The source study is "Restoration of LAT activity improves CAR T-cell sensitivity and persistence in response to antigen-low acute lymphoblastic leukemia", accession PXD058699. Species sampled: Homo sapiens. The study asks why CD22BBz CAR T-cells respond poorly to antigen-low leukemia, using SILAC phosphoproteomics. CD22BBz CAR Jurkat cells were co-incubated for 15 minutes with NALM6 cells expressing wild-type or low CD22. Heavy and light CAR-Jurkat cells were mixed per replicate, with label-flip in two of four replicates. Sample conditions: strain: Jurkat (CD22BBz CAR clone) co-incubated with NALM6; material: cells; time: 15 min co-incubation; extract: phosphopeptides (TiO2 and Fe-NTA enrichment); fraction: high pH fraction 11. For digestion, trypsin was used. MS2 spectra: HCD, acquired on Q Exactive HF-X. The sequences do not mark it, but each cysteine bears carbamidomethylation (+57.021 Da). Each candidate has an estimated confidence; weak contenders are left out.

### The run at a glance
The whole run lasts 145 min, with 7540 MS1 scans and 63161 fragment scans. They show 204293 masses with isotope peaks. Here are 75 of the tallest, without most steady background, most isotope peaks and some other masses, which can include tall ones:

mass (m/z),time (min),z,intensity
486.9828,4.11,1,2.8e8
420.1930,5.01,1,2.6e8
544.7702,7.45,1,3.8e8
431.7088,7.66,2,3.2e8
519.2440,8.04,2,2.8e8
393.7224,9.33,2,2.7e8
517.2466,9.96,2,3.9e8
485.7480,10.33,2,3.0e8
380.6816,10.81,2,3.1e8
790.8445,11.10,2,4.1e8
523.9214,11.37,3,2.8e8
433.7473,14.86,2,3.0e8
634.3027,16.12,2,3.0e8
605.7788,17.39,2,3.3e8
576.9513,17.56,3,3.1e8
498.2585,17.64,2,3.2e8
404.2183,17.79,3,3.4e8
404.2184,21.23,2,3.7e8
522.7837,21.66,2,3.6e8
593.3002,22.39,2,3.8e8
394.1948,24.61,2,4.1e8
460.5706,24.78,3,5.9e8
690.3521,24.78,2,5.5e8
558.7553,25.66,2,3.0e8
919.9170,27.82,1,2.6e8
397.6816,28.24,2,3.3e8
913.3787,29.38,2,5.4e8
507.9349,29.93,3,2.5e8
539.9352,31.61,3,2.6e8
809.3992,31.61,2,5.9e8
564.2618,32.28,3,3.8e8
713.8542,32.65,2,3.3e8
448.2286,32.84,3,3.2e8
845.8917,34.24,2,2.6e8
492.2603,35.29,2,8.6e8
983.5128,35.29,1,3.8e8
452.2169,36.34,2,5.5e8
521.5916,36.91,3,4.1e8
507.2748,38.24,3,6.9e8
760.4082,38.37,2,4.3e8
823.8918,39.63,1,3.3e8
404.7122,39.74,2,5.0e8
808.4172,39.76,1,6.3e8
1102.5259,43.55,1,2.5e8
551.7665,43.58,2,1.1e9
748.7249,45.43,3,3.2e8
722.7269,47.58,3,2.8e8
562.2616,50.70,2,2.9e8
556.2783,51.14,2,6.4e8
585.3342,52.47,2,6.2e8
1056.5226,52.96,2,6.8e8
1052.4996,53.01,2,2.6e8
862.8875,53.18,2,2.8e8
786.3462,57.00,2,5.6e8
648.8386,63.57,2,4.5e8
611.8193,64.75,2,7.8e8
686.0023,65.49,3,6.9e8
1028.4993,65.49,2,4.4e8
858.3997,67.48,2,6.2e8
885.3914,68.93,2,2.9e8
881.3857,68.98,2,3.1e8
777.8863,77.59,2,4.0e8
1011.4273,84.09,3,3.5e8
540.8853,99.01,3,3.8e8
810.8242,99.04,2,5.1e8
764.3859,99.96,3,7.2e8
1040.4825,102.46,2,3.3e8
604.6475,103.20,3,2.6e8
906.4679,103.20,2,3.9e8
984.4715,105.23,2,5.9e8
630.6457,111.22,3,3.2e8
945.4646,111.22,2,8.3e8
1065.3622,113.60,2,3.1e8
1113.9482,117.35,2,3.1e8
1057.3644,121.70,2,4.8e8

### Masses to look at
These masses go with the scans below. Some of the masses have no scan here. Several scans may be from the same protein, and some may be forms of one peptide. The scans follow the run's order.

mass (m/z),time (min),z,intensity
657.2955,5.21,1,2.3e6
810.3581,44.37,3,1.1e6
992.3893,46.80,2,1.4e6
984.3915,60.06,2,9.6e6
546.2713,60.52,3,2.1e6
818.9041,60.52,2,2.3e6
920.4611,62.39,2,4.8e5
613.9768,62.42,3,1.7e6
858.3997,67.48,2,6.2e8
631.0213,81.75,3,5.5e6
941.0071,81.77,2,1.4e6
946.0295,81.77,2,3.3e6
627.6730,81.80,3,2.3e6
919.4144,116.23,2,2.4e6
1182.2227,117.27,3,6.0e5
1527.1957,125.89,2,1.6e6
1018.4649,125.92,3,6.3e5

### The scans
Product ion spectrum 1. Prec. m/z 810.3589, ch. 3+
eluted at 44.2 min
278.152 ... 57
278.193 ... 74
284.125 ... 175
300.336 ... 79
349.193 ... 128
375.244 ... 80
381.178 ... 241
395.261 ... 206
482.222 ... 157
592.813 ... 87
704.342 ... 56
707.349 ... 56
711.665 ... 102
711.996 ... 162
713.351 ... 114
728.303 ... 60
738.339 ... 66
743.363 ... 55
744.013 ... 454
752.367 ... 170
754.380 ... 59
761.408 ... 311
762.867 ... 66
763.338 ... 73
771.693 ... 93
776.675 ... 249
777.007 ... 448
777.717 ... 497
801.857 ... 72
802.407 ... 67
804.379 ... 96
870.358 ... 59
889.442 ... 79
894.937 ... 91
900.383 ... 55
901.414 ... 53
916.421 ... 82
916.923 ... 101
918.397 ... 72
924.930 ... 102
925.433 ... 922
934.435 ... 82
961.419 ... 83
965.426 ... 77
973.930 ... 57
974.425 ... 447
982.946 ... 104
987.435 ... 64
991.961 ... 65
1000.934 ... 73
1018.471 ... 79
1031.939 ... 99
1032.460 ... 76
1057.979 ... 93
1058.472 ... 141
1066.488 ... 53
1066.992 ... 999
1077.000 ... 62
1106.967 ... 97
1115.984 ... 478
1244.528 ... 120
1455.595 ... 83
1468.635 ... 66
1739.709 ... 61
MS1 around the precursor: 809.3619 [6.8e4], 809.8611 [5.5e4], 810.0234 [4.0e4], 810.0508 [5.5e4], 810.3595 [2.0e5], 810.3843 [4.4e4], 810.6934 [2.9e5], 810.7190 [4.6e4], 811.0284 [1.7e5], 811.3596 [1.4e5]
Proposed peptides:
  TPPADPACPER[+6.0201]EDSHGSGS[+79.9663]PFK[+4.0251] | leaning, 65%
  TPPADPACPER[+6.0201]EDSHGS[+79.9663]GSPFK[+4.0251] | doubtful, 25%
Protein: LBH domain-containing protein 1 (LBHD1, Q9BQE6)
Annotated peaks (first sequence):
278.152 ... 57 b3-H2O+
278.193 ... 74 ?
284.125 ... 175 int PAD
300.336 ... 79 ?
349.193 ... 128 b4-H2O+
375.244 ... 80 ?
381.178 ... 241 int PPAD
395.261 ... 206 y3+
482.222 ... 157 ?
592.813 ... 87 ?
704.342 ... 56 ?
707.349 ... 56 ?
711.665 ... 102 ?
711.996 ... 162 ?
713.351 ... 114 ?
728.303 ... 60 ?
738.339 ... 66 ?
743.363 ... 55 ?
744.013 ... 454 ?
752.367 ... 170 ?
754.380 ... 59 ?
761.408 ... 311 ?
762.867 ... 66 ?
763.338 ... 73 y7+
771.693 ... 93 ?
776.675 ... 249 y21+++
777.007 ... 448 y21+++ isotope
777.717 ... 497 ?
801.857 ... 72 y14-NH3++
802.407 ... 67 ?
804.379 ... 96 ?
870.358 ... 59 ?
889.442 ... 79 ?
894.937 ... 91 ?
900.383 ... 55 ?
901.414 ... 53 ?
916.421 ... 82 ?
916.923 ... 101 ?
918.397 ... 72 ?
924.930 ... 102 ?
925.433 ... 922 y17-H3PO4++
934.435 ... 82 ?
961.419 ... 83 ?
965.426 ... 77 y17-H2O++
973.930 ... 57 ?
974.425 ... 447 y17++
982.946 ... 104 y18-H3PO4++
987.435 ... 64 y9+
991.961 ... 65 ?
1000.934 ... 73 ?
1018.471 ... 79 y19-H3PO4++
1031.939 ... 99 y18++
1032.460 ... 76 ?
1057.979 ... 93 ?
1058.472 ... 141 ?
1066.488 ... 53 ?
1066.992 ... 999 y20-H3PO4++
1077.000 ... 62 ?
1106.967 ... 97 ?
1115.984 ... 478 y20++
1244.528 ... 120 ?
1455.595 ... 83 ?
1468.635 ... 66 ?
1739.709 ... 61 ?

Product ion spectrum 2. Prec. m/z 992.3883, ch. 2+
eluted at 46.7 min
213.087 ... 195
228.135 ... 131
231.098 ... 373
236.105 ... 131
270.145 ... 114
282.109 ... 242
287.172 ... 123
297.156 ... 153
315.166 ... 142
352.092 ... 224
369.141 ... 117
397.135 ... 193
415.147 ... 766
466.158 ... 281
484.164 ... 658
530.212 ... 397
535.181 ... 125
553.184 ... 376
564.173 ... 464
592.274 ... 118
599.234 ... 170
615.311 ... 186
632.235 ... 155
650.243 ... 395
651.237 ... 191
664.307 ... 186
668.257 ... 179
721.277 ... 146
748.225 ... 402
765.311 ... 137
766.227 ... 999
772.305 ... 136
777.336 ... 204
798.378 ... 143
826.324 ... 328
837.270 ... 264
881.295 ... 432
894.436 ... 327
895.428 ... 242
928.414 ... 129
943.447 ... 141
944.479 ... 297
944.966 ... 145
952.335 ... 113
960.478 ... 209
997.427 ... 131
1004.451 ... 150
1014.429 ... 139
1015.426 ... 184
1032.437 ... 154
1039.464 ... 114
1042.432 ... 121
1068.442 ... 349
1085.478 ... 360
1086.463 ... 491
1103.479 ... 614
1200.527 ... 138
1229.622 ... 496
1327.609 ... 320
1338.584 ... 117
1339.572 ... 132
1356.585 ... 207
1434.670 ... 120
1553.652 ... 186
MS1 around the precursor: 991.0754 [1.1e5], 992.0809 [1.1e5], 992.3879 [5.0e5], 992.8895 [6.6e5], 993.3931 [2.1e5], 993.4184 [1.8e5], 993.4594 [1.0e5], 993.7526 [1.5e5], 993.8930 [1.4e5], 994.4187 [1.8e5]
Proposed peptides:
  LGGSPTNGNSM[+15.9949]APSS[+79.9663]PDSDP | leaning, 80%
  LGGSPTNGNSM[+15.9949]APS[+79.9663]SPDSDP | doubtful, 5%
Protein: Diphosphoinositol polyphosphate phosphohydrolase 3-alpha (NUDT10, Q8NFP7) (or a close relative)
Annotated peaks (first sequence):
213.087 ... 195 y2-H2O+
228.135 ... 131 b3+
231.098 ... 373 y2+
236.105 ... 131 ?
270.145 ... 114 ?
282.109 ... 242 ?
287.172 ... 123 a4+
297.156 ... 153 b4-H2O+
315.166 ... 142 b4+
352.092 ... 224 int PSS[+79.9663]
369.141 ... 117 ?
397.135 ... 193 ?
415.147 ... 766 y4-H2O+
466.158 ... 281 ?
484.164 ... 658 ?
530.212 ... 397 y5+
535.181 ... 125 ?
553.184 ... 376 ?
564.173 ... 464 int PSS[+79.9663]PD
592.274 ... 118 ?
599.234 ... 170 y6-H3PO4+
615.311 ... 186 ?
632.235 ... 155 ?
650.243 ... 395 ?
651.237 ... 191 ?
664.307 ... 186 ?
668.257 ... 179 ?
721.277 ... 146 ?
748.225 ... 402 ?
765.311 ... 137 ?
766.227 ... 999 y7-H2O+
772.305 ... 136 ?
777.336 ... 204 ?
798.378 ... 143 b9+
826.324 ... 328 ?
837.270 ... 264 ?
881.295 ... 432 y8+
894.436 ... 327 ?
895.428 ... 242 ?
928.414 ... 129 ?
943.447 ... 141 ?
944.479 ... 297 ?
944.966 ... 145 ?
952.335 ... 113 y9+
960.478 ... 209 ?
997.427 ... 131 ?
1004.451 ... 150 a11+
1014.429 ... 139 b11-H2O+
1015.426 ... 184 b11-NH3+
1032.437 ... 154 b11+
1039.464 ... 114 ?
1042.432 ... 121 ?
1068.442 ... 349 ?
1085.478 ... 360 b12-H2O+
1086.463 ... 491 b12-NH3+
1103.479 ... 614 b12+
1200.527 ... 138 b13+
1229.622 ... 496 ?
1327.609 ... 320 ?
1338.584 ... 117 ?
1339.572 ... 132 ?
1356.585 ... 207 b15-H3PO4+
1434.670 ... 120 ?
1553.652 ... 186 ?

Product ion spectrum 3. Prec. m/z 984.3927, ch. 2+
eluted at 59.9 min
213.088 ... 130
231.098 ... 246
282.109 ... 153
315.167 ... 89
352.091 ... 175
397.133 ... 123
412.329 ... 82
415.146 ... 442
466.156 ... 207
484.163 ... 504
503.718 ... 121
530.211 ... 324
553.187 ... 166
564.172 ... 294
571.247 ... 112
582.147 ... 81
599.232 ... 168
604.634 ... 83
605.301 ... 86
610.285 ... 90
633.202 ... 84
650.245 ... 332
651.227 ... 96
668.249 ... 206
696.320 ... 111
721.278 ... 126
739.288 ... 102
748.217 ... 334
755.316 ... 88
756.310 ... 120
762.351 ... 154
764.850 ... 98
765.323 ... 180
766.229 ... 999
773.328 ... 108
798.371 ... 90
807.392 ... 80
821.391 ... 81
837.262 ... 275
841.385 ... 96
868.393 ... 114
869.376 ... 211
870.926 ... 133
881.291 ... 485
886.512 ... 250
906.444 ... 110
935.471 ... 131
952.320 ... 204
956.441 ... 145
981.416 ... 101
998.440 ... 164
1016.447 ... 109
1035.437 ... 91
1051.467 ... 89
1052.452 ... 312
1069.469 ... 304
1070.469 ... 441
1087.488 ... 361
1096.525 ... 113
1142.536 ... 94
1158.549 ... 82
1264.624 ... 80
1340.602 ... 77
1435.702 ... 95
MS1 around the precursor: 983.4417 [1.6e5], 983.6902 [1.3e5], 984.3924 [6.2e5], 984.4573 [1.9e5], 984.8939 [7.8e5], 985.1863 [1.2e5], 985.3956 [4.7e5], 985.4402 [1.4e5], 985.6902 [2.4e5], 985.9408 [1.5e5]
Proposed peptides:
  LGGSPTNGNSMAPSS[+79.9663]PDSDP | fairly confident, 85%
Protein: Diphosphoinositol polyphosphate phosphohydrolase 3-alpha (NUDT10, Q8NFP7) (or a close relative)
Annotated peaks:
213.088 ... 130 y2-H2O+
231.098 ... 246 y2+
282.109 ... 153 ?
315.167 ... 89 b4+
352.091 ... 175 int PSS[+79.9663]
397.133 ... 123 ?
412.329 ... 82 ?
415.146 ... 442 y4-H2O+
466.156 ... 207 ?
484.163 ... 504 ?
503.718 ... 121 ?
530.211 ... 324 y5+
553.187 ... 166 ?
564.172 ... 294 int PSS[+79.9663]PD
571.247 ... 112 int PTNGNS
582.147 ... 81 ?
599.232 ... 168 y6-H3PO4+
604.634 ... 83 ?
605.301 ... 86 ?
610.285 ... 90 b7-NH3+
633.202 ... 84 ?
650.245 ... 332 ?
651.227 ... 96 ?
668.249 ... 206 ?
696.320 ... 111 ?
721.278 ... 126 ?
739.288 ... 102 ?
748.217 ... 334 ?
755.316 ... 88 ?
756.310 ... 120 ?
762.351 ... 154 ?
764.850 ... 98 ?
765.323 ... 180 ?
766.229 ... 999 y7-H2O+
773.328 ... 108 ?
798.371 ... 90 b9+
807.392 ... 80 ?
821.391 ... 81 ?
837.262 ... 275 ?
841.385 ... 96 ?
868.393 ... 114 ?
869.376 ... 211 ?
870.926 ... 133 ?
881.291 ... 485 y8+
886.512 ... 250 ?
906.444 ... 110 ?
935.471 ... 131 ?
952.320 ... 204 y9+
956.441 ... 145 ?
981.416 ... 101 ?
998.440 ... 164 b11-H2O+
1016.447 ... 109 b11+
1035.437 ... 91 ?
1051.467 ... 89 ?
1052.452 ... 312 ?
1069.469 ... 304 b12-H2O+
1070.469 ... 441 b12-NH3+
1087.488 ... 361 b12+
1096.525 ... 113 ?
1142.536 ... 94 ?
1158.549 ... 82 ?
1264.624 ... 80 ?
1340.602 ... 77 b15-H3PO4+
1435.702 ... 95 ?

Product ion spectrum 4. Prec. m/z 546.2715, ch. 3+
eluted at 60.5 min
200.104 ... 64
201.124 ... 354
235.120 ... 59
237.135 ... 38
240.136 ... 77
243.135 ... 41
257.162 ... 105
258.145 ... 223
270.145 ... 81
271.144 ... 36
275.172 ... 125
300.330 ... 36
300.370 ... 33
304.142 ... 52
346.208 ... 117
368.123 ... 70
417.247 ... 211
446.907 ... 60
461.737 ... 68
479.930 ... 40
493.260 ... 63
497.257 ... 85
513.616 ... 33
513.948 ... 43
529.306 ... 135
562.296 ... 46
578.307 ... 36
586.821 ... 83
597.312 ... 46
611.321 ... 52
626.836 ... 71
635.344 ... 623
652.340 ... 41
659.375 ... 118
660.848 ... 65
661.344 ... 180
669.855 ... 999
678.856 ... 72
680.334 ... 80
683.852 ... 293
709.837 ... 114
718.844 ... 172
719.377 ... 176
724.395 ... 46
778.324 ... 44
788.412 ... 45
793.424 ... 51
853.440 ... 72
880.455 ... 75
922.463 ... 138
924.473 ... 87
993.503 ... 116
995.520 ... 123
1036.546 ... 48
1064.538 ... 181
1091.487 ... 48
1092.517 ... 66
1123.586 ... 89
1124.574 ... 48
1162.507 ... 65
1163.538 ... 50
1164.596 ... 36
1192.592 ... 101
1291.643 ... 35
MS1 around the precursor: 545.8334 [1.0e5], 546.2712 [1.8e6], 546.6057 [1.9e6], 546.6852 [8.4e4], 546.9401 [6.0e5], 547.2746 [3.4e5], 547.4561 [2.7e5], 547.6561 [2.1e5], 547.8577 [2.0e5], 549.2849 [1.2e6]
Proposed peptides:
  TVS[+79.9663]PDRLELEAAQK | confident, 99%
Protein: Importin subunit beta-1 (KPNB1, Q14974)
Annotated peaks:
200.104 ... 64 int AQ
201.124 ... 354 b2+
235.120 ... 59 ?
237.135 ... 38 ?
240.136 ... 77 ?
243.135 ... 41 int LE
257.162 ... 105 y2-H2O+
258.145 ... 223 y2-NH3+
270.145 ... 81 b3-H3PO4+
271.144 ... 36 ?
275.172 ... 125 y2+
300.330 ... 36 ?
300.370 ... 33 ?
304.142 ... 52 ?
346.208 ... 117 y3+
368.123 ... 70 b3+
417.247 ... 211 y4+
446.907 ... 60 ?
461.737 ... 68 ?
479.930 ... 40 ?
493.260 ... 63 ?
497.257 ... 85 ?
513.616 ... 33 precursor-H3PO4+++
513.948 ... 43 precursor-H3PO4+++ isotope
529.306 ... 135 y9++
562.296 ... 46 ?
578.307 ... 36 y10-NH3++
586.821 ... 83 y10++
597.312 ... 46 b11-H3PO4++
611.321 ... 52 int PDRLE
626.836 ... 71 y11-NH3++
635.344 ... 623 y11++
652.340 ... 41 ?
659.375 ... 118 y6+
660.848 ... 65 ?
661.344 ... 180 ?
669.855 ... 999 y12-H3PO4++
678.856 ... 72 ?
680.334 ... 80 ?
683.852 ... 293 ?
709.837 ... 114 y12-H2O++
718.844 ... 172 y12++
719.377 ... 176 ?
724.395 ... 46 ?
778.324 ... 44 ?
788.412 ... 45 y7+
793.424 ... 51 ?
853.440 ... 72 ?
880.455 ... 75 b8-H3PO4+
922.463 ... 138 ?
924.473 ... 87 ?
993.503 ... 116 ?
995.520 ... 123 ?
1036.546 ... 48 ?
1064.538 ... 181 ?
1091.487 ... 48 ?
1092.517 ... 66 ?
1123.586 ... 89 ?
1124.574 ... 48 ?
1162.507 ... 65 ?
1163.538 ... 50 ?
1164.596 ... 36 ?
1192.592 ... 101 ?
1291.643 ... 35 ?

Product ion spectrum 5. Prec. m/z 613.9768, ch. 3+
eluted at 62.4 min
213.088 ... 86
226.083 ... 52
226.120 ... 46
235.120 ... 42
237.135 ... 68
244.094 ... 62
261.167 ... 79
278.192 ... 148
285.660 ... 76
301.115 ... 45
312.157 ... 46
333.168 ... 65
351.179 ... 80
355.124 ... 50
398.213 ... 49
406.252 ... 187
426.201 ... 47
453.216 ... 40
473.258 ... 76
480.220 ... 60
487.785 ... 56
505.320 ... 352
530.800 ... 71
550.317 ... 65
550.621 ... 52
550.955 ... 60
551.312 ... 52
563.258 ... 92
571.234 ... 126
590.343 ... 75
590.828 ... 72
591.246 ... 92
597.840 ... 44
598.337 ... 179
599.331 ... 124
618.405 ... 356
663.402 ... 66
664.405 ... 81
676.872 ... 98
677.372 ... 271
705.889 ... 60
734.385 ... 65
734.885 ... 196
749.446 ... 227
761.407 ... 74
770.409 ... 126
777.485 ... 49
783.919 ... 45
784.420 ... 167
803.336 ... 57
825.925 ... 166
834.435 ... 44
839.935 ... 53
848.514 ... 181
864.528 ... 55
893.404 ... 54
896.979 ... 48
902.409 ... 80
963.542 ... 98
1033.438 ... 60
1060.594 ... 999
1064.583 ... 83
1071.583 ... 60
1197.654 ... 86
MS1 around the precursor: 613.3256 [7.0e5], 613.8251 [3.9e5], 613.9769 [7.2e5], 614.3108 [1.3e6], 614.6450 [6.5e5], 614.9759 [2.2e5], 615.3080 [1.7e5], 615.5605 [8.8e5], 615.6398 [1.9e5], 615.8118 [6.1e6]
Proposed peptides:
  GDQENVHPDVMLVQPR[+6.0201] | confident, 99%
Protein: Importin subunit beta-1 (KPNB1, Q14974)
Annotated peaks:
213.088 ... 86 int PD
226.083 ... 52 ?
226.120 ... 46 int QP
235.120 ... 42 int HP
237.135 ... 68 int VH
244.094 ... 62 int DQ
261.167 ... 79 y2-NH3+
278.192 ... 148 y2+
285.660 ... 76 ?
301.115 ... 45 b3+
312.157 ... 46 int PDV
333.168 ... 65 ?
351.179 ... 80 int NVH
355.124 ... 50 ?
398.213 ... 49 ?
406.252 ... 187 y3+
426.201 ... 47 ?
453.216 ... 40 ?
473.258 ... 76 ?
480.220 ... 60 int ENVH
487.785 ... 56 ?
505.320 ... 352 y4+
530.800 ... 71 y9++
550.317 ... 65 ?
550.621 ... 52 ?
550.955 ... 60 ?
551.312 ... 52 ?
563.258 ... 92 ?
571.234 ... 126 ?
590.343 ... 75 ?
590.828 ... 72 ?
591.246 ... 92 ?
597.840 ... 44 ?
598.337 ... 179 ?
599.331 ... 124 y10++
618.405 ... 356 y5+
663.402 ... 66 ?
664.405 ... 81 ?
676.872 ... 98 ?
677.372 ... 271 ?
705.889 ... 60 y12++
734.385 ... 65 ?
734.885 ... 196 ?
749.446 ... 227 y6+
761.407 ... 74 y13-H2O++
770.409 ... 126 y13++
777.485 ... 49 ?
783.919 ... 45 ?
784.420 ... 167 ?
803.336 ... 57 ?
825.925 ... 166 y14-NH3++
834.435 ... 44 y14++
839.935 ... 53 ?
848.514 ... 181 y7+
864.528 ... 55 ?
893.404 ... 54 ?
896.979 ... 48 ?
902.409 ... 80 ?
963.542 ... 98 y8+
1033.438 ... 60 ?
1060.594 ... 999 y9+
1064.583 ... 83 ?
1071.583 ... 60 ?
1197.654 ... 86 y10+

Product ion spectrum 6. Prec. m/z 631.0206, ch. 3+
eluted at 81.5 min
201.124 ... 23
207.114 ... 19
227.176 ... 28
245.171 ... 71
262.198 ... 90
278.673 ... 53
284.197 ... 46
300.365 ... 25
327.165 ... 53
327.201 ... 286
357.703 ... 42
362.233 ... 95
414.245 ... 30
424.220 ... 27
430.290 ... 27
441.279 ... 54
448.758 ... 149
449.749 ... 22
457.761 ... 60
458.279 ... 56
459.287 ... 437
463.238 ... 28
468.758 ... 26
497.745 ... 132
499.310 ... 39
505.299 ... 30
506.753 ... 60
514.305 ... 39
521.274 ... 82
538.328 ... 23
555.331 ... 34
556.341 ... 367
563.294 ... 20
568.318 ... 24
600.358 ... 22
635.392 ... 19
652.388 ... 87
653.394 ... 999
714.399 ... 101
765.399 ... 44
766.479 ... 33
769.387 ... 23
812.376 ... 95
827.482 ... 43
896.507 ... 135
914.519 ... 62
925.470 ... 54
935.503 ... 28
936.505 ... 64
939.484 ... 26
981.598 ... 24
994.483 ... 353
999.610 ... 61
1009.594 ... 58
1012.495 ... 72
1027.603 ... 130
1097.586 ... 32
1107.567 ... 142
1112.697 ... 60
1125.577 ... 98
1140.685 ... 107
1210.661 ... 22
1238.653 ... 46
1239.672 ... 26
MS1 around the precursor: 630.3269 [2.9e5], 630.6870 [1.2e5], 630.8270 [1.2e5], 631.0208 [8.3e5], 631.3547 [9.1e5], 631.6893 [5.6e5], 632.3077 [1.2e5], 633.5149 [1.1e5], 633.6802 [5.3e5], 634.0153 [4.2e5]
Proposed peptides:
  VR[+6.0201]PAS[+79.9663]TGGLSLLPPPPGGK[+4.0251] | leaning, 75%
  VR[+6.0201]PAST[+79.9663]GGLSLLPPPPGGK[+4.0251] | doubtful, 25%
Protein: Adaptin ear-binding coat-associated protein 2 (NECAP2, Q9NVZ3)
Annotated peaks (first sequence):
201.124 ... 23 int LS
207.114 ... 19 ?
227.176 ... 28 int LL
245.171 ... 71 b2-NH3+
262.198 ... 90 b2+
278.673 ... 53 y6++
284.197 ... 46 ?
300.365 ... 25 ?
327.165 ... 53 ?
327.201 ... 286 y7++
357.703 ... 42 b8-H3PO4++
362.233 ... 95 y4+
414.245 ... 30 b9-H3PO4++
424.220 ... 27 ?
430.290 ... 27 b4+
441.279 ... 54 ?
448.758 ... 149 ?
449.749 ... 22 ?
457.761 ... 60 b10-H3PO4++
458.279 ... 56 ?
459.287 ... 437 y5+
463.238 ... 28 b9++
468.758 ... 26 ?
497.745 ... 132 b10-H2O++
499.310 ... 39 b5-H3PO4+
505.299 ... 30 ?
506.753 ... 60 b10++
514.305 ... 39 b11-H3PO4++
521.274 ... 82 ?
538.328 ... 23 ?
555.331 ... 34 ?
556.341 ... 367 y6+
563.294 ... 20 b11++
568.318 ... 24 ?
600.358 ... 22 b6-H3PO4+
635.392 ... 19 ?
652.388 ... 87 ?
653.394 ... 999 y7+
714.399 ... 101 b8-H3PO4+
765.399 ... 44 ?
766.479 ... 33 y8+
769.387 ... 23 ?
812.376 ... 95 b8+
827.482 ... 43 b9-H3PO4+
896.507 ... 135 y18++
914.519 ... 62 b10-H3PO4+
925.470 ... 54 b9+
935.503 ... 28 ?
936.505 ... 64 ?
939.484 ... 26 ?
981.598 ... 24 ?
994.483 ... 353 b10-H2O+
999.610 ... 61 ?
1009.594 ... 58 ?
1012.495 ... 72 b10+
1027.603 ... 130 b11-H3PO4+
1097.586 ... 32 a11+
1107.567 ... 142 b11-H2O+
1112.697 ... 60 ?
1125.577 ... 98 b11+
1140.685 ... 107 b12-H3PO4+
1210.661 ... 22 a12+
1238.653 ... 46 b12+
1239.672 ... 26 ?

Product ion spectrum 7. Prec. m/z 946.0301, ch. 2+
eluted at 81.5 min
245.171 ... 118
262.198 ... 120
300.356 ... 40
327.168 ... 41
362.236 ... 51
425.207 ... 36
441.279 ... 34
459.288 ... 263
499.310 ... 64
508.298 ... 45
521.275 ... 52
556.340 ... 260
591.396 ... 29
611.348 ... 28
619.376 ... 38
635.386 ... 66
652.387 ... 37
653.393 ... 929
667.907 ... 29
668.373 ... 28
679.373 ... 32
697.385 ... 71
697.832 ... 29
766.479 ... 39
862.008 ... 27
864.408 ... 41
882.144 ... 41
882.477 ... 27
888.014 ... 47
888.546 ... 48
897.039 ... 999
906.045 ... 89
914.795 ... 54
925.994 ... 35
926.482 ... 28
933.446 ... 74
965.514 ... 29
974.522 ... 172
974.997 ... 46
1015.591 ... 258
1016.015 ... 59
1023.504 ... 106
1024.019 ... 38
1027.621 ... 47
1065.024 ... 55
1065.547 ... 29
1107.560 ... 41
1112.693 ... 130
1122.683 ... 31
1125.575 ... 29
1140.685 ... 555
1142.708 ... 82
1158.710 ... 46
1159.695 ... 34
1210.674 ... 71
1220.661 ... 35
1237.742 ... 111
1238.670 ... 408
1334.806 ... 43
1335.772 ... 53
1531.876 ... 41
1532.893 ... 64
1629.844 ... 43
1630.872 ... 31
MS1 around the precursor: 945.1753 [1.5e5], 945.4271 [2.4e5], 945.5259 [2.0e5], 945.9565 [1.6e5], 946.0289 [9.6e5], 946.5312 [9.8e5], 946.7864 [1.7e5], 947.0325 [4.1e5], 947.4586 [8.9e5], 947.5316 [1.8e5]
Proposed peptides:
  VR[+6.0201]PAS[+79.9663]TGGLSLLPPPPGGK[+4.0251] | tentative, 40%
  VR[+6.0201]PASTGGLS[+79.9663]LLPPPPGGK[+4.0251] | doubtful, 35%
  VR[+6.0201]PAST[+79.9663]GGLSLLPPPPGGK[+4.0251] | doubtful, 10%
Protein: Adaptin ear-binding coat-associated protein 2 (NECAP2, Q9NVZ3)
Annotated peaks (first sequence):
245.171 ... 118 b2-NH3+
262.198 ... 120 b2+
300.356 ... 40 ?
327.168 ... 41 ?
362.236 ... 51 y4+
425.207 ... 36 ?
441.279 ... 34 ?
459.288 ... 263 y5+
499.310 ... 64 b5-H3PO4+
508.298 ... 45 ?
521.275 ... 52 ?
556.340 ... 260 y6+
591.396 ... 29 ?
611.348 ... 28 ?
619.376 ... 38 b13-H3PO4++
635.386 ... 66 ?
652.387 ... 37 ?
653.393 ... 929 y7+
667.907 ... 29 b14-H3PO4++
668.373 ... 28 ?
679.373 ... 32 ?
697.385 ... 71 ?
697.832 ... 29 ?
766.479 ... 39 y8+
862.008 ... 27 ?
864.408 ... 41 ?
882.144 ... 41 ?
882.477 ... 27 ?
888.014 ... 47 ?
888.546 ... 48 ?
897.039 ... 999 precursor-H3PO4++
906.045 ... 89 ?
914.795 ... 54 ?
925.994 ... 35 ?
926.482 ... 28 ?
933.446 ... 74 ?
965.514 ... 29 ?
974.522 ... 172 ?
974.997 ... 46 ?
1015.591 ... 258 ?
1016.015 ... 59 ?
1023.504 ... 106 ?
1024.019 ... 38 ?
1027.621 ... 47 ?
1065.024 ... 55 ?
1065.547 ... 29 ?
1107.560 ... 41 b11-H2O+
1112.693 ... 130 ?
1122.683 ... 31 ?
1125.575 ... 29 b11+
1140.685 ... 555 b12-H3PO4+
1142.708 ... 82 ?
1158.710 ... 46 ?
1159.695 ... 34 ?
1210.674 ... 71 a12+
1220.661 ... 35 b12-H2O+
1237.742 ... 111 b13-H3PO4+
1238.670 ... 408 b12+
1334.806 ... 43 b14-H3PO4+
1335.772 ... 53 ?
1531.876 ... 41 y17-H3PO4+
1532.893 ... 64 ?
1629.844 ... 43 y17+
1630.872 ... 31 ?

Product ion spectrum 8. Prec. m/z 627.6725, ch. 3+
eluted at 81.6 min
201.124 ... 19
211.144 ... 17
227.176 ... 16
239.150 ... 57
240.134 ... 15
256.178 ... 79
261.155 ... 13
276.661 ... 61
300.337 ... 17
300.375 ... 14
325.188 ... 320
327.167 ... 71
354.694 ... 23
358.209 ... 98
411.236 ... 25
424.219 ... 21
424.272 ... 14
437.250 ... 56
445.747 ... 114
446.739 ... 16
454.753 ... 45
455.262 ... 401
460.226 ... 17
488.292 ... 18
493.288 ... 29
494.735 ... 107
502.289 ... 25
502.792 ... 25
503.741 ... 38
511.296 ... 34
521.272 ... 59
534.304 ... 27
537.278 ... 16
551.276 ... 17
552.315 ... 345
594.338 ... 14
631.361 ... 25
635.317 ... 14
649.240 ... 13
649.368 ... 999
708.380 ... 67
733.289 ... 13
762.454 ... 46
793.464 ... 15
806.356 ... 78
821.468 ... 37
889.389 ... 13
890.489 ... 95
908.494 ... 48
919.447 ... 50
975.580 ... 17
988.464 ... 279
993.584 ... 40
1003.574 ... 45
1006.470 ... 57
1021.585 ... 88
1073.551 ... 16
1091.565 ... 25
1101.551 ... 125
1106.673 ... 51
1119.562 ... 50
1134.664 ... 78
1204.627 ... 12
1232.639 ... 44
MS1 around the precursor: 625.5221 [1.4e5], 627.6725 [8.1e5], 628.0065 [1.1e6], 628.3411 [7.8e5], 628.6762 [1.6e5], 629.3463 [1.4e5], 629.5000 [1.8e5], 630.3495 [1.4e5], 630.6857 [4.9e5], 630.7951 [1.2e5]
Proposed peptides:
  VRPAS[+79.9663]TGGLSLLPPPPGGK | leaning, 70%
  VRPAST[+79.9663]GGLSLLPPPPGGK | doubtful, 30%
Protein: Adaptin ear-binding coat-associated protein 2 (NECAP2, Q9NVZ3)
Annotated peaks (first sequence):
201.124 ... 19 int LS
211.144 ... 17 int LP
227.176 ... 16 int LL
239.150 ... 57 b2-NH3+
240.134 ... 15 ?
256.178 ... 79 b2+
261.155 ... 13 y3+
276.661 ... 61 y6++
300.337 ... 17 ?
300.375 ... 14 ?
325.188 ... 320 y7++
327.167 ... 71 ?
354.694 ... 23 b8-H3PO4++
358.209 ... 98 y4+
411.236 ... 25 b9-H3PO4++
424.219 ... 21 ?
424.272 ... 14 b4+
437.250 ... 56 ?
445.747 ... 114 ?
446.739 ... 16 ?
454.753 ... 45 b10-H3PO4++
455.262 ... 401 y5+
460.226 ... 17 b9++
488.292 ... 18 ?
493.288 ... 29 b5-H3PO4+
494.735 ... 107 b10-H2O++
502.289 ... 25 ?
502.792 ... 25 ?
503.741 ... 38 b10++
511.296 ... 34 b11-H3PO4++
521.272 ... 59 ?
534.304 ... 27 ?
537.278 ... 16 ?
551.276 ... 17 b11-H2O++
552.315 ... 345 y6+
594.338 ... 14 b6-H3PO4+
631.361 ... 25 ?
635.317 ... 14 ?
649.240 ... 13 ?
649.368 ... 999 y7+
708.380 ... 67 b8-H3PO4+
733.289 ... 13 ?
762.454 ... 46 y8+
793.464 ... 15 ?
806.356 ... 78 b8+
821.468 ... 37 b9-H3PO4+
889.389 ... 13 ?
890.489 ... 95 ?
908.494 ... 48 b10-H3PO4+
919.447 ... 50 b9+
975.580 ... 17 ?
988.464 ... 279 b10-H2O+
993.584 ... 40 ?
1003.574 ... 45 ?
1006.470 ... 57 b10+
1021.585 ... 88 b11-H3PO4+
1073.551 ... 16 ?
1091.565 ... 25 a11+
1101.551 ... 125 b11-H2O+
1106.673 ... 51 ?
1119.562 ... 50 b11+
1134.664 ... 78 b12-H3PO4+
1204.627 ... 12 ?
1232.639 ... 44 b12+

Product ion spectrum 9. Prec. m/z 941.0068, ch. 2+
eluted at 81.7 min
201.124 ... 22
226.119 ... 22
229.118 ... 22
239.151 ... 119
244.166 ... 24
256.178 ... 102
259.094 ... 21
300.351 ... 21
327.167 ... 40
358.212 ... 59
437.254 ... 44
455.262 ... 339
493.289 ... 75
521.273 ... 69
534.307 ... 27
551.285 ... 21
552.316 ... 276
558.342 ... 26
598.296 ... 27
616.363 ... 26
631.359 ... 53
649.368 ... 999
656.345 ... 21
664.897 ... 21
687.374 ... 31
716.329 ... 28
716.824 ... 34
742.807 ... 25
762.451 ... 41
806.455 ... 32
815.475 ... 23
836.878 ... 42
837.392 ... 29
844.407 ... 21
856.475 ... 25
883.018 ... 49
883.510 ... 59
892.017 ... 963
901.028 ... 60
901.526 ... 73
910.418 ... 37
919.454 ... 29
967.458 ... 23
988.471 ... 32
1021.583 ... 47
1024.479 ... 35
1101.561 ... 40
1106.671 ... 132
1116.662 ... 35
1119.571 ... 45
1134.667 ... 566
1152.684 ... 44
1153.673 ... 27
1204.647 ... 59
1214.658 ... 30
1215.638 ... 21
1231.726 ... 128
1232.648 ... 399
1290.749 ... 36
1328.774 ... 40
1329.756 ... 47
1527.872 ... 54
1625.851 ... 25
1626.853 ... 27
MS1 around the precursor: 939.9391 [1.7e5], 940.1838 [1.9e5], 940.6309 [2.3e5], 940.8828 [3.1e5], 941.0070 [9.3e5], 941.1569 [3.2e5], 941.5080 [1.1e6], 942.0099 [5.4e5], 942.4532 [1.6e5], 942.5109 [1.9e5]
Proposed peptides:
  VRPAS[+79.9663]TGGLSLLPPPPGGK | fairly confident, 85%
Protein: Adaptin ear-binding coat-associated protein 2 (NECAP2, Q9NVZ3)
Annotated peaks:
201.124 ... 22 int LS
226.119 ... 22 ?
229.118 ... 22 ?
239.151 ... 119 b2-NH3+
244.166 ... 24 ?
256.178 ... 102 b2+
259.094 ... 21 ?
300.351 ... 21 ?
327.167 ... 40 ?
358.212 ... 59 y4+
437.254 ... 44 ?
455.262 ... 339 y5+
493.289 ... 75 b5-H3PO4+
521.273 ... 69 ?
534.307 ... 27 ?
551.285 ... 21 b11-H2O++
552.316 ... 276 y6+
558.342 ... 26 ?
598.296 ... 27 ?
616.363 ... 26 b13-H3PO4++
631.359 ... 53 ?
649.368 ... 999 y7+
656.345 ... 21 b13-H2O++
664.897 ... 21 b14-H3PO4++
687.374 ... 31 ?
716.329 ... 28 ?
716.824 ... 34 ?
742.807 ... 25 ?
762.451 ... 41 y8+
806.455 ... 32 ?
815.475 ... 23 ?
836.878 ... 42 ?
837.392 ... 29 ?
844.407 ... 21 ?
856.475 ... 25 ?
883.018 ... 49 ?
883.510 ... 59 ?
892.017 ... 963 precursor-H3PO4++
901.028 ... 60 ?
901.526 ... 73 ?
910.418 ... 37 ?
919.454 ... 29 b9+
967.458 ... 23 ?
988.471 ... 32 b10-H2O+
1021.583 ... 47 b11-H3PO4+
1024.479 ... 35 ?
1101.561 ... 40 b11-H2O+
1106.671 ... 132 ?
1116.662 ... 35 ?
1119.571 ... 45 b11+
1134.667 ... 566 b12-H3PO4+
1152.684 ... 44 ?
1153.673 ... 27 ?
1204.647 ... 59 a12+
1214.658 ... 30 b12-H2O+
1215.638 ... 21 b12-NH3+
1231.726 ... 128 b13-H3PO4+
1232.648 ... 399 b12+
1290.749 ... 36 y14+
1328.774 ... 40 b14-H3PO4+
1329.756 ... 47 ?
1527.872 ... 54 y17-H3PO4+
1625.851 ... 25 y17+
1626.853 ... 27 y17+ isotope

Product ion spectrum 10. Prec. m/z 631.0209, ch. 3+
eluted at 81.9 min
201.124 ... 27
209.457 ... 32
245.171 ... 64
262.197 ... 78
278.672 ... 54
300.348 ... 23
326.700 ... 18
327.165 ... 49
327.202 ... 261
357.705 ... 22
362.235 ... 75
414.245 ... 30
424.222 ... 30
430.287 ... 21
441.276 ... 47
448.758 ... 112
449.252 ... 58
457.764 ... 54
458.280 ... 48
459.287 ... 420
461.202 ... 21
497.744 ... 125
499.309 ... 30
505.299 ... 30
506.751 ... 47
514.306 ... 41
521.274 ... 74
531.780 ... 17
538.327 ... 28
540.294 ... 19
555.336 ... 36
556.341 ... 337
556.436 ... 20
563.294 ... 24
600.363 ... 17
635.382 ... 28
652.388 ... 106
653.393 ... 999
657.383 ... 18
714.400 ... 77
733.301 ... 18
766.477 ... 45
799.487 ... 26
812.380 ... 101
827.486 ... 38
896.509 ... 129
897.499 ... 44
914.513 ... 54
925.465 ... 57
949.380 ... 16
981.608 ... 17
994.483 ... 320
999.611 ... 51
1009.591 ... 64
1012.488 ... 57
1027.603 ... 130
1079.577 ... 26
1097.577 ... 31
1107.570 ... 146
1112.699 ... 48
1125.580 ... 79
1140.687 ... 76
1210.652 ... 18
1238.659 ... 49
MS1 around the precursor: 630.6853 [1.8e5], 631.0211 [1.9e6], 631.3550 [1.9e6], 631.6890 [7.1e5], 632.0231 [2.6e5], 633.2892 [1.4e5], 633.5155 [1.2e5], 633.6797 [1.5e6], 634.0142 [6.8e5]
Proposed peptides:
  VR[+6.0201]PAS[+79.9663]TGGLSLLPPPPGGK[+4.0251] | leaning, 75%
  VR[+6.0201]PAST[+79.9663]GGLSLLPPPPGGK[+4.0251] | doubtful, 25%
Protein: Adaptin ear-binding coat-associated protein 2 (NECAP2, Q9NVZ3)
Annotated peaks (first sequence):
201.124 ... 27 int LS
209.457 ... 32 ?
245.171 ... 64 b2-NH3+
262.197 ... 78 b2+
278.672 ... 54 y6++
300.348 ... 23 ?
326.700 ... 18 ?
327.165 ... 49 ?
327.202 ... 261 y7++
357.705 ... 22 b8-H3PO4++
362.235 ... 75 y4+
414.245 ... 30 b9-H3PO4++
424.222 ... 30 ?
430.287 ... 21 b4+
441.276 ... 47 ?
448.758 ... 112 ?
449.252 ... 58 ?
457.764 ... 54 b10-H3PO4++
458.280 ... 48 ?
459.287 ... 420 y5+
461.202 ... 21 ?
497.744 ... 125 b10-H2O++
499.309 ... 30 b5-H3PO4+
505.299 ... 30 ?
506.751 ... 47 b10++
514.306 ... 41 b11-H3PO4++
521.274 ... 74 ?
531.780 ... 17 ?
538.327 ... 28 ?
540.294 ... 19 ?
555.336 ... 36 ?
556.341 ... 337 y6+
556.436 ... 20 ?
563.294 ... 24 b11++
600.363 ... 17 b6-H3PO4+
635.382 ... 28 ?
652.388 ... 106 ?
653.393 ... 999 y7+
657.383 ... 18 b7-H3PO4+
714.400 ... 77 b8-H3PO4+
733.301 ... 18 ?
766.477 ... 45 y8+
799.487 ... 26 ?
812.380 ... 101 b8+
827.486 ... 38 b9-H3PO4+
896.509 ... 129 ?
897.499 ... 44 ?
914.513 ... 54 b10-H3PO4+
925.465 ... 57 b9+
949.380 ... 16 ?
981.608 ... 17 ?
994.483 ... 320 b10-H2O+
999.611 ... 51 ?
1009.591 ... 64 ?
1012.488 ... 57 b10+
1027.603 ... 130 b11-H3PO4+
1079.577 ... 26 ?
1097.577 ... 31 a11+
1107.570 ... 146 b11-H2O+
1112.699 ... 48 ?
1125.580 ... 79 b11+
1140.687 ... 76 b12-H3PO4+
1210.652 ... 18 ?
1238.659 ... 49 b12+

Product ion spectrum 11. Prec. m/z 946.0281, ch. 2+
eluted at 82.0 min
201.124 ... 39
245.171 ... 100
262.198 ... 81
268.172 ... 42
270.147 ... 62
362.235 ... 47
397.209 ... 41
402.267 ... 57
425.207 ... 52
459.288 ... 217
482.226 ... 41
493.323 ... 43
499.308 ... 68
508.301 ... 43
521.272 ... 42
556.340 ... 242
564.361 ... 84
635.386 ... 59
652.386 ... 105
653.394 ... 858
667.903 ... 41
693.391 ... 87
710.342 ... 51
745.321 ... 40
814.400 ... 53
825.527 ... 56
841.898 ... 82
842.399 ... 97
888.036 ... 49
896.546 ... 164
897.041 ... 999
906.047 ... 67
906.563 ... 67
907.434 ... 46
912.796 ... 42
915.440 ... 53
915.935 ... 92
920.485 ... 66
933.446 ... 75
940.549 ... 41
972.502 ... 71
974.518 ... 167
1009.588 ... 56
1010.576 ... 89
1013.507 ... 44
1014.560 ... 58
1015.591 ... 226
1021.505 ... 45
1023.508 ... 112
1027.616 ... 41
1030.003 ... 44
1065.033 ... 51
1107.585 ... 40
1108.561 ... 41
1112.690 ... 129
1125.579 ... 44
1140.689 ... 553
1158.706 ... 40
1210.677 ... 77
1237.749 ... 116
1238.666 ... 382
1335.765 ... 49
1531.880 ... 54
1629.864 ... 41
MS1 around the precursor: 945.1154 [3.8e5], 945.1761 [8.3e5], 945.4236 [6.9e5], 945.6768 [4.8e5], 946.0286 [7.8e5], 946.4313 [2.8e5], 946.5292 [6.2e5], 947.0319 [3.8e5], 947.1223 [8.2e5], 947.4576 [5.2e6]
Proposed peptides:
  VR[+6.0201]PAS[+79.9663]TGGLSLLPPPPGGK[+4.0251] | tentative, 55%
  VR[+6.0201]PASTGGLS[+79.9663]LLPPPPGGK[+4.0251] | doubtful, 20%
  VR[+6.0201]PAST[+79.9663]GGLSLLPPPPGGK[+4.0251] | doubtful, 15%
Protein: Adaptin ear-binding coat-associated protein 2 (NECAP2, Q9NVZ3)
Annotated peaks (first sequence):
201.124 ... 39 int LS
245.171 ... 100 b2-NH3+
262.198 ... 81 b2+
268.172 ... 42 ?
270.147 ... 62 ?
362.235 ... 47 y4+
397.209 ... 41 ?
402.267 ... 57 ?
425.207 ... 52 ?
459.288 ... 217 y5+
482.226 ... 41 ?
493.323 ... 43 ?
499.308 ... 68 b5-H3PO4+
508.301 ... 43 ?
521.272 ... 42 ?
556.340 ... 242 y6+
564.361 ... 84 ?
635.386 ... 59 ?
652.386 ... 105 ?
653.394 ... 858 y7+
667.903 ... 41 b14-H3PO4++
693.391 ... 87 ?
710.342 ... 51 ?
745.321 ... 40 ?
814.400 ... 53 ?
825.527 ... 56 ?
841.898 ... 82 ?
842.399 ... 97 ?
888.036 ... 49 ?
896.546 ... 164 ?
897.041 ... 999 precursor-H3PO4++
906.047 ... 67 ?
906.563 ... 67 ?
907.434 ... 46 ?
912.796 ... 42 ?
915.440 ... 53 ?
915.935 ... 92 ?
920.485 ... 66 ?
933.446 ... 75 ?
940.549 ... 41 ?
972.502 ... 71 ?
974.518 ... 167 ?
1009.588 ... 56 ?
1010.576 ... 89 ?
1013.507 ... 44 ?
1014.560 ... 58 ?
1015.591 ... 226 ?
1021.505 ... 45 ?
1023.508 ... 112 ?
1027.616 ... 41 ?
1030.003 ... 44 ?
1065.033 ... 51 ?
1107.585 ... 40 ?
1108.561 ... 41 b11-NH3+
1112.690 ... 129 ?
1125.579 ... 44 b11+
1140.689 ... 553 b12-H3PO4+
1158.706 ... 40 ?
1210.677 ... 77 a12+
1237.749 ... 116 b13-H3PO4+
1238.666 ... 382 b12+
1335.765 ... 49 ?
1531.880 ... 54 y17-H3PO4+
1629.864 ... 41 y17+

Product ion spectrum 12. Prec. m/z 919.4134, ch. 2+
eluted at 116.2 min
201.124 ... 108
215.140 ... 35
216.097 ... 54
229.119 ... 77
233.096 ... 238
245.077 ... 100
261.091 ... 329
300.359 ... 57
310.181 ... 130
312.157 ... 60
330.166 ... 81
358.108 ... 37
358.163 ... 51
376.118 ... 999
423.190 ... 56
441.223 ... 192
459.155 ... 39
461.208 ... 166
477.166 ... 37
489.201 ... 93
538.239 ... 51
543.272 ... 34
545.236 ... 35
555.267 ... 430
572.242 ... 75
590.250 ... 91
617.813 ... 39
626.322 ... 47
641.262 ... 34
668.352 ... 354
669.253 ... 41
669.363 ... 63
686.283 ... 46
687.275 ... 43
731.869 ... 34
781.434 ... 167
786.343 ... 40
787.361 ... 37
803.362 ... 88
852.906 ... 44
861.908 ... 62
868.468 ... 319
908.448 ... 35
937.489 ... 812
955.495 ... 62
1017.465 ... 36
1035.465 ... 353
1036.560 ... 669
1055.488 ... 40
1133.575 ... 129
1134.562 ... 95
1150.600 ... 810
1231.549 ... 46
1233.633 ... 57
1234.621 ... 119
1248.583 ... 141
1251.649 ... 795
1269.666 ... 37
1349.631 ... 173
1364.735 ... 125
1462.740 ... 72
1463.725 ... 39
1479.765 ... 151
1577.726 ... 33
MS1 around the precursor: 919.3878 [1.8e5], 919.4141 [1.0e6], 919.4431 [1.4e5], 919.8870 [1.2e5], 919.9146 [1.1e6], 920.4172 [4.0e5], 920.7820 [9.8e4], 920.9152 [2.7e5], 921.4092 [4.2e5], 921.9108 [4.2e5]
Proposed peptides:
  MEDLTNVS[+79.9663]SLLNMER[+6.0201] | confident, 98%
Protein: Centromere protein Q (CENPQ, Q7L2Z9)
Annotated peaks:
201.124 ... 108 int SL
215.140 ... 35 int LT
216.097 ... 54 int TN
229.119 ... 77 int DL
233.096 ... 238 a2+
245.077 ... 100 int ED
261.091 ... 329 b2+
300.359 ... 57 ?
310.181 ... 130 y2+
312.157 ... 60 int DLT-H2O
330.166 ... 81 int DLT
358.108 ... 37 b3-H2O+
358.163 ... 51 int EDL
376.118 ... 999 b3+
423.190 ... 56 ?
441.223 ... 192 y3+
459.155 ... 39 ?
461.208 ... 166 a4+
477.166 ... 37 ?
489.201 ... 93 b4+
538.239 ... 51 y4-NH3+
543.272 ... 34 ?
545.236 ... 35 ?
555.267 ... 430 y4+
572.242 ... 75 b5-H2O+
590.250 ... 91 b5+
617.813 ... 39 ?
626.322 ... 47 y11-H3PO4++
641.262 ... 34 ?
668.352 ... 354 y5+
669.253 ... 41 ?
669.363 ... 63 ?
686.283 ... 46 b6-H2O+
687.275 ... 43 ?
731.869 ... 34 ?
781.434 ... 167 y6+
786.343 ... 40 b7-NH3+
787.361 ... 37 ?
803.362 ... 88 b7+
852.906 ... 44 ?
861.908 ... 62 ?
868.468 ... 319 y7+
908.448 ... 35 ?
937.489 ... 812 y8-H3PO4+
955.495 ... 62 ?
1017.465 ... 36 ?
1035.465 ... 353 y8+
1036.560 ... 669 y9-H3PO4+
1055.488 ... 40 ?
1133.575 ... 129 ?
1134.562 ... 95 ?
1150.600 ... 810 y10-H3PO4+
1231.549 ... 46 y10-NH3+
1233.633 ... 57 ?
1234.621 ... 119 ?
1248.583 ... 141 y10+
1251.649 ... 795 y11-H3PO4+
1269.666 ... 37 ?
1349.631 ... 173 y11+
1364.735 ... 125 y12-H3PO4+
1462.740 ... 72 ?
1463.725 ... 39 ?
1479.765 ... 151 y13-H3PO4+
1577.726 ... 33 y13+

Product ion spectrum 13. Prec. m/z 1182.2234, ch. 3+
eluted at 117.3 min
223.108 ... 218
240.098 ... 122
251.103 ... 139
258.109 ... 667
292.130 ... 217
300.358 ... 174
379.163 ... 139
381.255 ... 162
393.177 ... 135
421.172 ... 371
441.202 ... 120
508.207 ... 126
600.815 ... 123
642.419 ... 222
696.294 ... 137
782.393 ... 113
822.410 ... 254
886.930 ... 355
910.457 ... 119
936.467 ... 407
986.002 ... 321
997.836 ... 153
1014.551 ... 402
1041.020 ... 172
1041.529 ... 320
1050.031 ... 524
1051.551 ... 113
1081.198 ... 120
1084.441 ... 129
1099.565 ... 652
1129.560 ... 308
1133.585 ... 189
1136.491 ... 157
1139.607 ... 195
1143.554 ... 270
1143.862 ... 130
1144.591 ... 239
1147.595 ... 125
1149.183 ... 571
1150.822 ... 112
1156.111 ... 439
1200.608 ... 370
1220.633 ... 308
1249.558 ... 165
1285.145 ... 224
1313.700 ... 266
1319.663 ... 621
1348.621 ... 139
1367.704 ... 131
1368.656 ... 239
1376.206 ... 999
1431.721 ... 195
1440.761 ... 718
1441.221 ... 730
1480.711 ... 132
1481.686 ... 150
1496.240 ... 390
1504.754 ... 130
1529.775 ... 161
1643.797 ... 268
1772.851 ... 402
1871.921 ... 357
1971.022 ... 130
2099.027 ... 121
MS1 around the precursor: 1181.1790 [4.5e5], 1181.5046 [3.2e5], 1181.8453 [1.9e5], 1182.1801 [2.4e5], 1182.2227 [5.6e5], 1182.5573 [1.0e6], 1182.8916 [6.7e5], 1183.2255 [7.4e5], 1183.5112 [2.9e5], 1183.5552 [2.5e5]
Proposed peptides:
  STSYQELS[+79.9663]EELVQVVENSELADEQDK[+4.0251]ETVR[+6.0201] | confident, 99%
Protein: Proton-activated chloride channel (PACC1, Q9H813)
Annotated peaks:
223.108 ... 218 int SY-CO
240.098 ... 122 ?
251.103 ... 139 int SY
258.109 ... 667 b3-H2O+
292.130 ... 217 int YQ
300.358 ... 174 ?
379.163 ... 139 int SYQ
381.255 ... 162 y3+
393.177 ... 135 ?
421.172 ... 371 b4-H2O+
441.202 ... 120 ?
508.207 ... 126 int SYQE
600.815 ... 123 y10++
642.419 ... 222 y5+
696.294 ... 137 b6+
782.393 ... 113 ?
822.410 ... 254 y14++
886.930 ... 355 y15++
910.457 ... 119 ?
936.467 ... 407 y16++
986.002 ... 321 y17++
997.836 ... 153 ?
1014.551 ... 402 y8+
1041.020 ... 172 y18-H2O++
1041.529 ... 320 y18-NH3++
1050.031 ... 524 y18++
1051.551 ... 113 ?
1081.198 ... 120 ?
1084.441 ... 129 ?
1099.565 ... 652 y19++
1129.560 ... 308 y9+
1133.585 ... 189 ?
1136.491 ... 157 b10-H3PO4+
1139.607 ... 195 ?
1143.554 ... 270 ?
1143.862 ... 130 ?
1144.591 ... 239 ?
1147.595 ... 125 y20-NH3++
1149.183 ... 571 ?
1150.822 ... 112 ?
1156.111 ... 439 y20++
1200.608 ... 370 y10+
1220.633 ... 308 y21++
1249.558 ... 165 b11-H3PO4+
1285.145 ... 224 y22++
1313.700 ... 266 y11+
1319.663 ... 621 y23-H3PO4++
1348.621 ... 139 b12-H3PO4+
1367.704 ... 131 ?
1368.656 ... 239 y23++
1376.206 ... 999 y24-H3PO4++
1431.721 ... 195 ?
1440.761 ... 718 ?
1441.221 ... 730 ?
1480.711 ... 132 y25-H2O++
1481.686 ... 150 ?
1496.240 ... 390 ?
1504.754 ... 130 y26-H3PO4++
1529.775 ... 161 y13+
1643.797 ... 268 y14+
1772.851 ... 402 y15+
1871.921 ... 357 y16+
1971.022 ... 130 y17+
2099.027 ... 121 y18+

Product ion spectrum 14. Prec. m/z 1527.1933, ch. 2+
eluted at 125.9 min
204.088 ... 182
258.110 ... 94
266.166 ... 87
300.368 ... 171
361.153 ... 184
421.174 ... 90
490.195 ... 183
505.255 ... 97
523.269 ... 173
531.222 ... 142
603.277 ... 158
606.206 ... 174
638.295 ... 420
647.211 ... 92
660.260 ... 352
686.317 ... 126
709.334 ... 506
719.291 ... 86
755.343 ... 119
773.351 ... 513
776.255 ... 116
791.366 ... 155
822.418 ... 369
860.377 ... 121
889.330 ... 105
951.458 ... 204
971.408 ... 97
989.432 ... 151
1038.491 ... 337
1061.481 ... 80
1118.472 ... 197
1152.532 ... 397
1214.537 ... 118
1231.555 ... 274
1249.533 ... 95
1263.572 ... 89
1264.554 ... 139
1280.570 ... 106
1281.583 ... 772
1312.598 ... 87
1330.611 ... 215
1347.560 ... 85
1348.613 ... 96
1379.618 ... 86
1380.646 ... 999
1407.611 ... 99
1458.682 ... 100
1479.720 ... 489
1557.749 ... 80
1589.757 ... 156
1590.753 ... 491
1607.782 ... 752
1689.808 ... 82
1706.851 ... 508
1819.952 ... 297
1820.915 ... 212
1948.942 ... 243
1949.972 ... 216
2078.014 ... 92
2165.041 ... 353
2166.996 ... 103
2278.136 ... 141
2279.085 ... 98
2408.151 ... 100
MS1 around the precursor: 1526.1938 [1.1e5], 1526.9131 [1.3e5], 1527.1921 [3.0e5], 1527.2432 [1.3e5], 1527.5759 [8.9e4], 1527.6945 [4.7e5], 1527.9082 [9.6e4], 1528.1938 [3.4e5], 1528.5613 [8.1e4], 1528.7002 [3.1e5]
Compared with scan 13, this peptide measures about 491.28 Da lighter. Shifted by that mass: scan 13's y8+ to 523.27 (y4+ here), y9+ to 638.30 (y5+ here), y10+ to 709.33 (y6+ here), y11+ to 822.42 (y7+ here), y13+ to 1038.49 (y9+ here).
Proposed peptides:
  STS[+79.9663]YQELSEELVQVVENSELADEQDK[+4.0251] | tentative, 60%
  ST[+79.9663]SYQELSEELVQVVENSELADEQDK[+4.0251] | doubtful, 25%
  S[+79.9663]TSYQELSEELVQVVENSELADEQDK[+4.0251] | doubtful, 10%
Protein: Proton-activated chloride channel (PACC1, Q9H813)
Annotated peaks (first sequence):
204.088 ... 182 ?
258.110 ... 94 b3-H3PO4+
266.166 ... 87 y2+
300.368 ... 171 ?
361.153 ... 184 ?
421.174 ... 90 b4-H3PO4+
490.195 ... 183 ?
505.255 ... 97 y4-H2O+
523.269 ... 173 y4+
531.222 ... 142 ?
603.277 ... 158 ?
606.206 ... 174 ?
638.295 ... 420 y5+
647.211 ... 92 b5+
660.260 ... 352 ?
686.317 ... 126 ?
709.334 ... 506 y6+
719.291 ... 86 ?
755.343 ... 119 ?
773.351 ... 513 ?
776.255 ... 116 b6+
791.366 ... 155 b7-H3PO4+
822.418 ... 369 y7+
860.377 ... 121 ?
889.330 ... 105 b7+
951.458 ... 204 y8+
971.408 ... 97 ?
989.432 ... 151 ?
1038.491 ... 337 y9+
1061.481 ... 80 ?
1118.472 ... 197 ?
1152.532 ... 397 y10+
1214.537 ... 118 ?
1231.555 ... 274 ?
1249.533 ... 95 ?
1263.572 ... 89 y11-H2O+
1264.554 ... 139 y11-NH3+
1280.570 ... 106 ?
1281.583 ... 772 y11+
1312.598 ... 87 ?
1330.611 ... 215 ?
1347.560 ... 85 b11+
1348.613 ... 96 ?
1379.618 ... 86 ?
1380.646 ... 999 y12+
1407.611 ... 99 ?
1458.682 ... 100 ?
1479.720 ... 489 y13+
1557.749 ... 80 ?
1589.757 ... 156 y14-H2O+
1590.753 ... 491 y14-NH3+
1607.782 ... 752 y14+
1689.808 ... 82 y15-NH3+
1706.851 ... 508 y15+
1819.952 ... 297 y16+
1820.915 ... 212 ?
1948.942 ... 243 ?
1949.972 ... 216 ?
2078.014 ... 92 y18+
2165.041 ... 353 y19+
2166.996 ... 103 ?
2278.136 ... 141 y20+
2279.085 ... 98 ?
2408.151 ... 100 ?

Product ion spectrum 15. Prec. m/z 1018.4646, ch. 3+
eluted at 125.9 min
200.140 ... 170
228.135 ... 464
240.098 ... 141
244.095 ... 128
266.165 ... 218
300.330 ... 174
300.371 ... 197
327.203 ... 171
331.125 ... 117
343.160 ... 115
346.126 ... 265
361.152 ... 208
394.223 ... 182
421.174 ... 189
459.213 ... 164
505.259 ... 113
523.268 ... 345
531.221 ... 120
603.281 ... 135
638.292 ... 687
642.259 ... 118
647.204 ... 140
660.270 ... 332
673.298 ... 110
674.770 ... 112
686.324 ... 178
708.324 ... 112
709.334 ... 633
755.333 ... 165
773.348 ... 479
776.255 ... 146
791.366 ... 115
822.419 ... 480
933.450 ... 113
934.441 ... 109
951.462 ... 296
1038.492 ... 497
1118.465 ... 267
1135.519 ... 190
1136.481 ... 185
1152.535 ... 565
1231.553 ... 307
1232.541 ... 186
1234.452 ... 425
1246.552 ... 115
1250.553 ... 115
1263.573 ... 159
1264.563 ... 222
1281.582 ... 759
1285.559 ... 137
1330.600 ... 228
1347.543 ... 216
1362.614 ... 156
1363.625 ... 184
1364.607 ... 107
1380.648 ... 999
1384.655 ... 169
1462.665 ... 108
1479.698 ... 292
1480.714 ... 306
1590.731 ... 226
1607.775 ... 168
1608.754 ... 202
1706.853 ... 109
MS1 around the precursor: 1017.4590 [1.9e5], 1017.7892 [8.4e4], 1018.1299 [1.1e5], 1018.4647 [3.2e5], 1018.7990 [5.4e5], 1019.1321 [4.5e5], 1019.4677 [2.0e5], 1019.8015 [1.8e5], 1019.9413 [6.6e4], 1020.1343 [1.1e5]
Compared with scan 13, the neutral mass is about 491.28 Da lighter. Moved by the same mass: scan 13's y8+ to 523.27 (y4+ here), y9+ to 638.29 (y5+ here), y10+ to 709.33 (y6+ here), y11+ to 822.42 (y7+ here), y13+ to 1038.49 (y9+ here).
Proposed peptides:
  STS[+79.9663]YQELSEELVQVVENSELADEQDK[+4.0251] | tentative, 50%
  ST[+79.9663]SYQELSEELVQVVENSELADEQDK[+4.0251] | doubtful, 30%
  S[+79.9663]TSYQELSEELVQVVENSELADEQDK[+4.0251] | doubtful, 15%
Protein: Proton-activated chloride channel (PACC1, Q9H813)
Annotated peaks (first sequence):
200.140 ... 170 int VQ-CO
228.135 ... 464 int VQ
240.098 ... 141 ?
244.095 ... 128 int EN
266.165 ... 218 y2+
300.330 ... 174 ?
300.371 ... 197 ?
327.203 ... 171 int VQV
331.125 ... 117 int ENS
343.160 ... 115 int VEN
346.126 ... 265 int SEE
361.152 ... 208 ?
394.223 ... 182 y3+
421.174 ... 189 b4-H3PO4+
459.213 ... 164 int ELSE
505.259 ... 113 y4-H2O+
523.268 ... 345 y4+
531.221 ... 120 ?
603.281 ... 135 ?
638.292 ... 687 y5+
642.259 ... 118 ?
647.204 ... 140 b5+
660.270 ... 332 ?
673.298 ... 110 ?
674.770 ... 112 ?
686.324 ... 178 ?
708.324 ... 112 ?
709.334 ... 633 y6+
755.333 ... 165 ?
773.348 ... 479 ?
776.255 ... 146 b6+
791.366 ... 115 b7-H3PO4+
822.419 ... 480 y7+
933.450 ... 113 y8-H2O+
934.441 ... 109 y8-NH3+
951.462 ... 296 y8+
1038.492 ... 497 y9+
1118.465 ... 267 ?
1135.519 ... 190 y10-NH3+
1136.481 ... 185 b10-H3PO4+
1152.535 ... 565 y10+
1231.553 ... 307 ?
1232.541 ... 186 ?
1234.452 ... 425 b10+
1246.552 ... 115 ?
1250.553 ... 115 ?
1263.573 ... 159 y11-H2O+
1264.563 ... 222 y11-NH3+
1281.582 ... 759 y11+
1285.559 ... 137 ?
1330.600 ... 228 ?
1347.543 ... 216 b11+
1362.614 ... 156 ?
1363.625 ... 184 y12-NH3+
1364.607 ... 107 ?
1380.648 ... 999 y12+
1384.655 ... 169 ?
1462.665 ... 108 ?
1479.698 ... 292 y13+
1480.714 ... 306 ?
1590.731 ... 226 y14-NH3+
1607.775 ... 168 y14+
1608.754 ... 202 ?
1706.853 ... 109 y15+

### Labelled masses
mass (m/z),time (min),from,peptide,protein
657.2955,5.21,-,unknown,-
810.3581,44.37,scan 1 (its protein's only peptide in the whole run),TPPADPACPER[+6.0201]EDSHGSGS[+79.9663]PFK[+4.0251] (site uncertain),LBHD1 (rests on one peptide)
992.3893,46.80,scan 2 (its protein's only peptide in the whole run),LGGSPTNGNSM[+15.9949]APSS[+79.9663]PDSDP (site uncertain),NUDT10 (or a close relative) (rests on one peptide)
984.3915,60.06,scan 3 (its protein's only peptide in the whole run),LGGSPTNGNSMAPSS[+79.9663]PDSDP,NUDT10 (or a close relative) (rests on one peptide)
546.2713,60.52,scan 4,TVS[+79.9663]PDRLELEAAQK,KPNB1
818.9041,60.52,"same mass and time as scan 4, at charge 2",TVS[+79.9663]PDRLELEAAQK,KPNB1
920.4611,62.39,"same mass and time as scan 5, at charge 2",GDQENVHPDVMLVQPR[+6.0201],KPNB1
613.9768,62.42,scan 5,GDQENVHPDVMLVQPR[+6.0201],KPNB1
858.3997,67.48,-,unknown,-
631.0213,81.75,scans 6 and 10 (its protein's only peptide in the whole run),VR[+6.0201]PAS[+79.9663]TGGLSLLPPPPGGK[+4.0251] (site uncertain),NECAP2 (rests on one peptide)
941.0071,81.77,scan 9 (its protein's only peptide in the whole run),VRPAS[+79.9663]TGGLSLLPPPPGGK,NECAP2 (rests on one peptide)
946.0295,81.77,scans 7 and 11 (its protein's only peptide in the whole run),VR[+6.0201]PAS[+79.9663]TGGLSLLPPPPGGK[+4.0251] (site uncertain),NECAP2 (rests on one peptide)
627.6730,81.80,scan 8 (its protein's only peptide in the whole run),VRPAS[+79.9663]TGGLSLLPPPPGGK (site uncertain),NECAP2 (rests on one peptide)
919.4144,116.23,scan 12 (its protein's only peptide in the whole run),MEDLTNVS[+79.9663]SLLNMER[+6.0201],CENPQ (rests on one peptide)
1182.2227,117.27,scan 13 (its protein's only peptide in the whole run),STSYQELS[+79.9663]EELVQVVENSELADEQDK[+4.0251]ETVR[+6.0201],PACC1 (rests on one peptide)
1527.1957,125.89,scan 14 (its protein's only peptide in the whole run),STS[+79.9663]YQELSEELVQVVENSELADEQDK[+4.0251] (site uncertain),PACC1 (rests on one peptide)
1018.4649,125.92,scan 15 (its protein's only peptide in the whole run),STS[+79.9663]YQELSEELVQVVENSELADEQDK[+4.0251] (site uncertain),PACC1 (rests on one peptide)

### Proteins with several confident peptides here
- Scans 4 and 5: 2 peptides of Importin subunit beta-1 (KPNB1, Q14974). These scans cover residues 10-23 and 778-793 of its 876 residues.
- Scans 13, 14 and 15: 2 peptides of Proton-activated chloride channel (PACC1, Q9H813). These scans cover residues 7-36 of its 350 residues.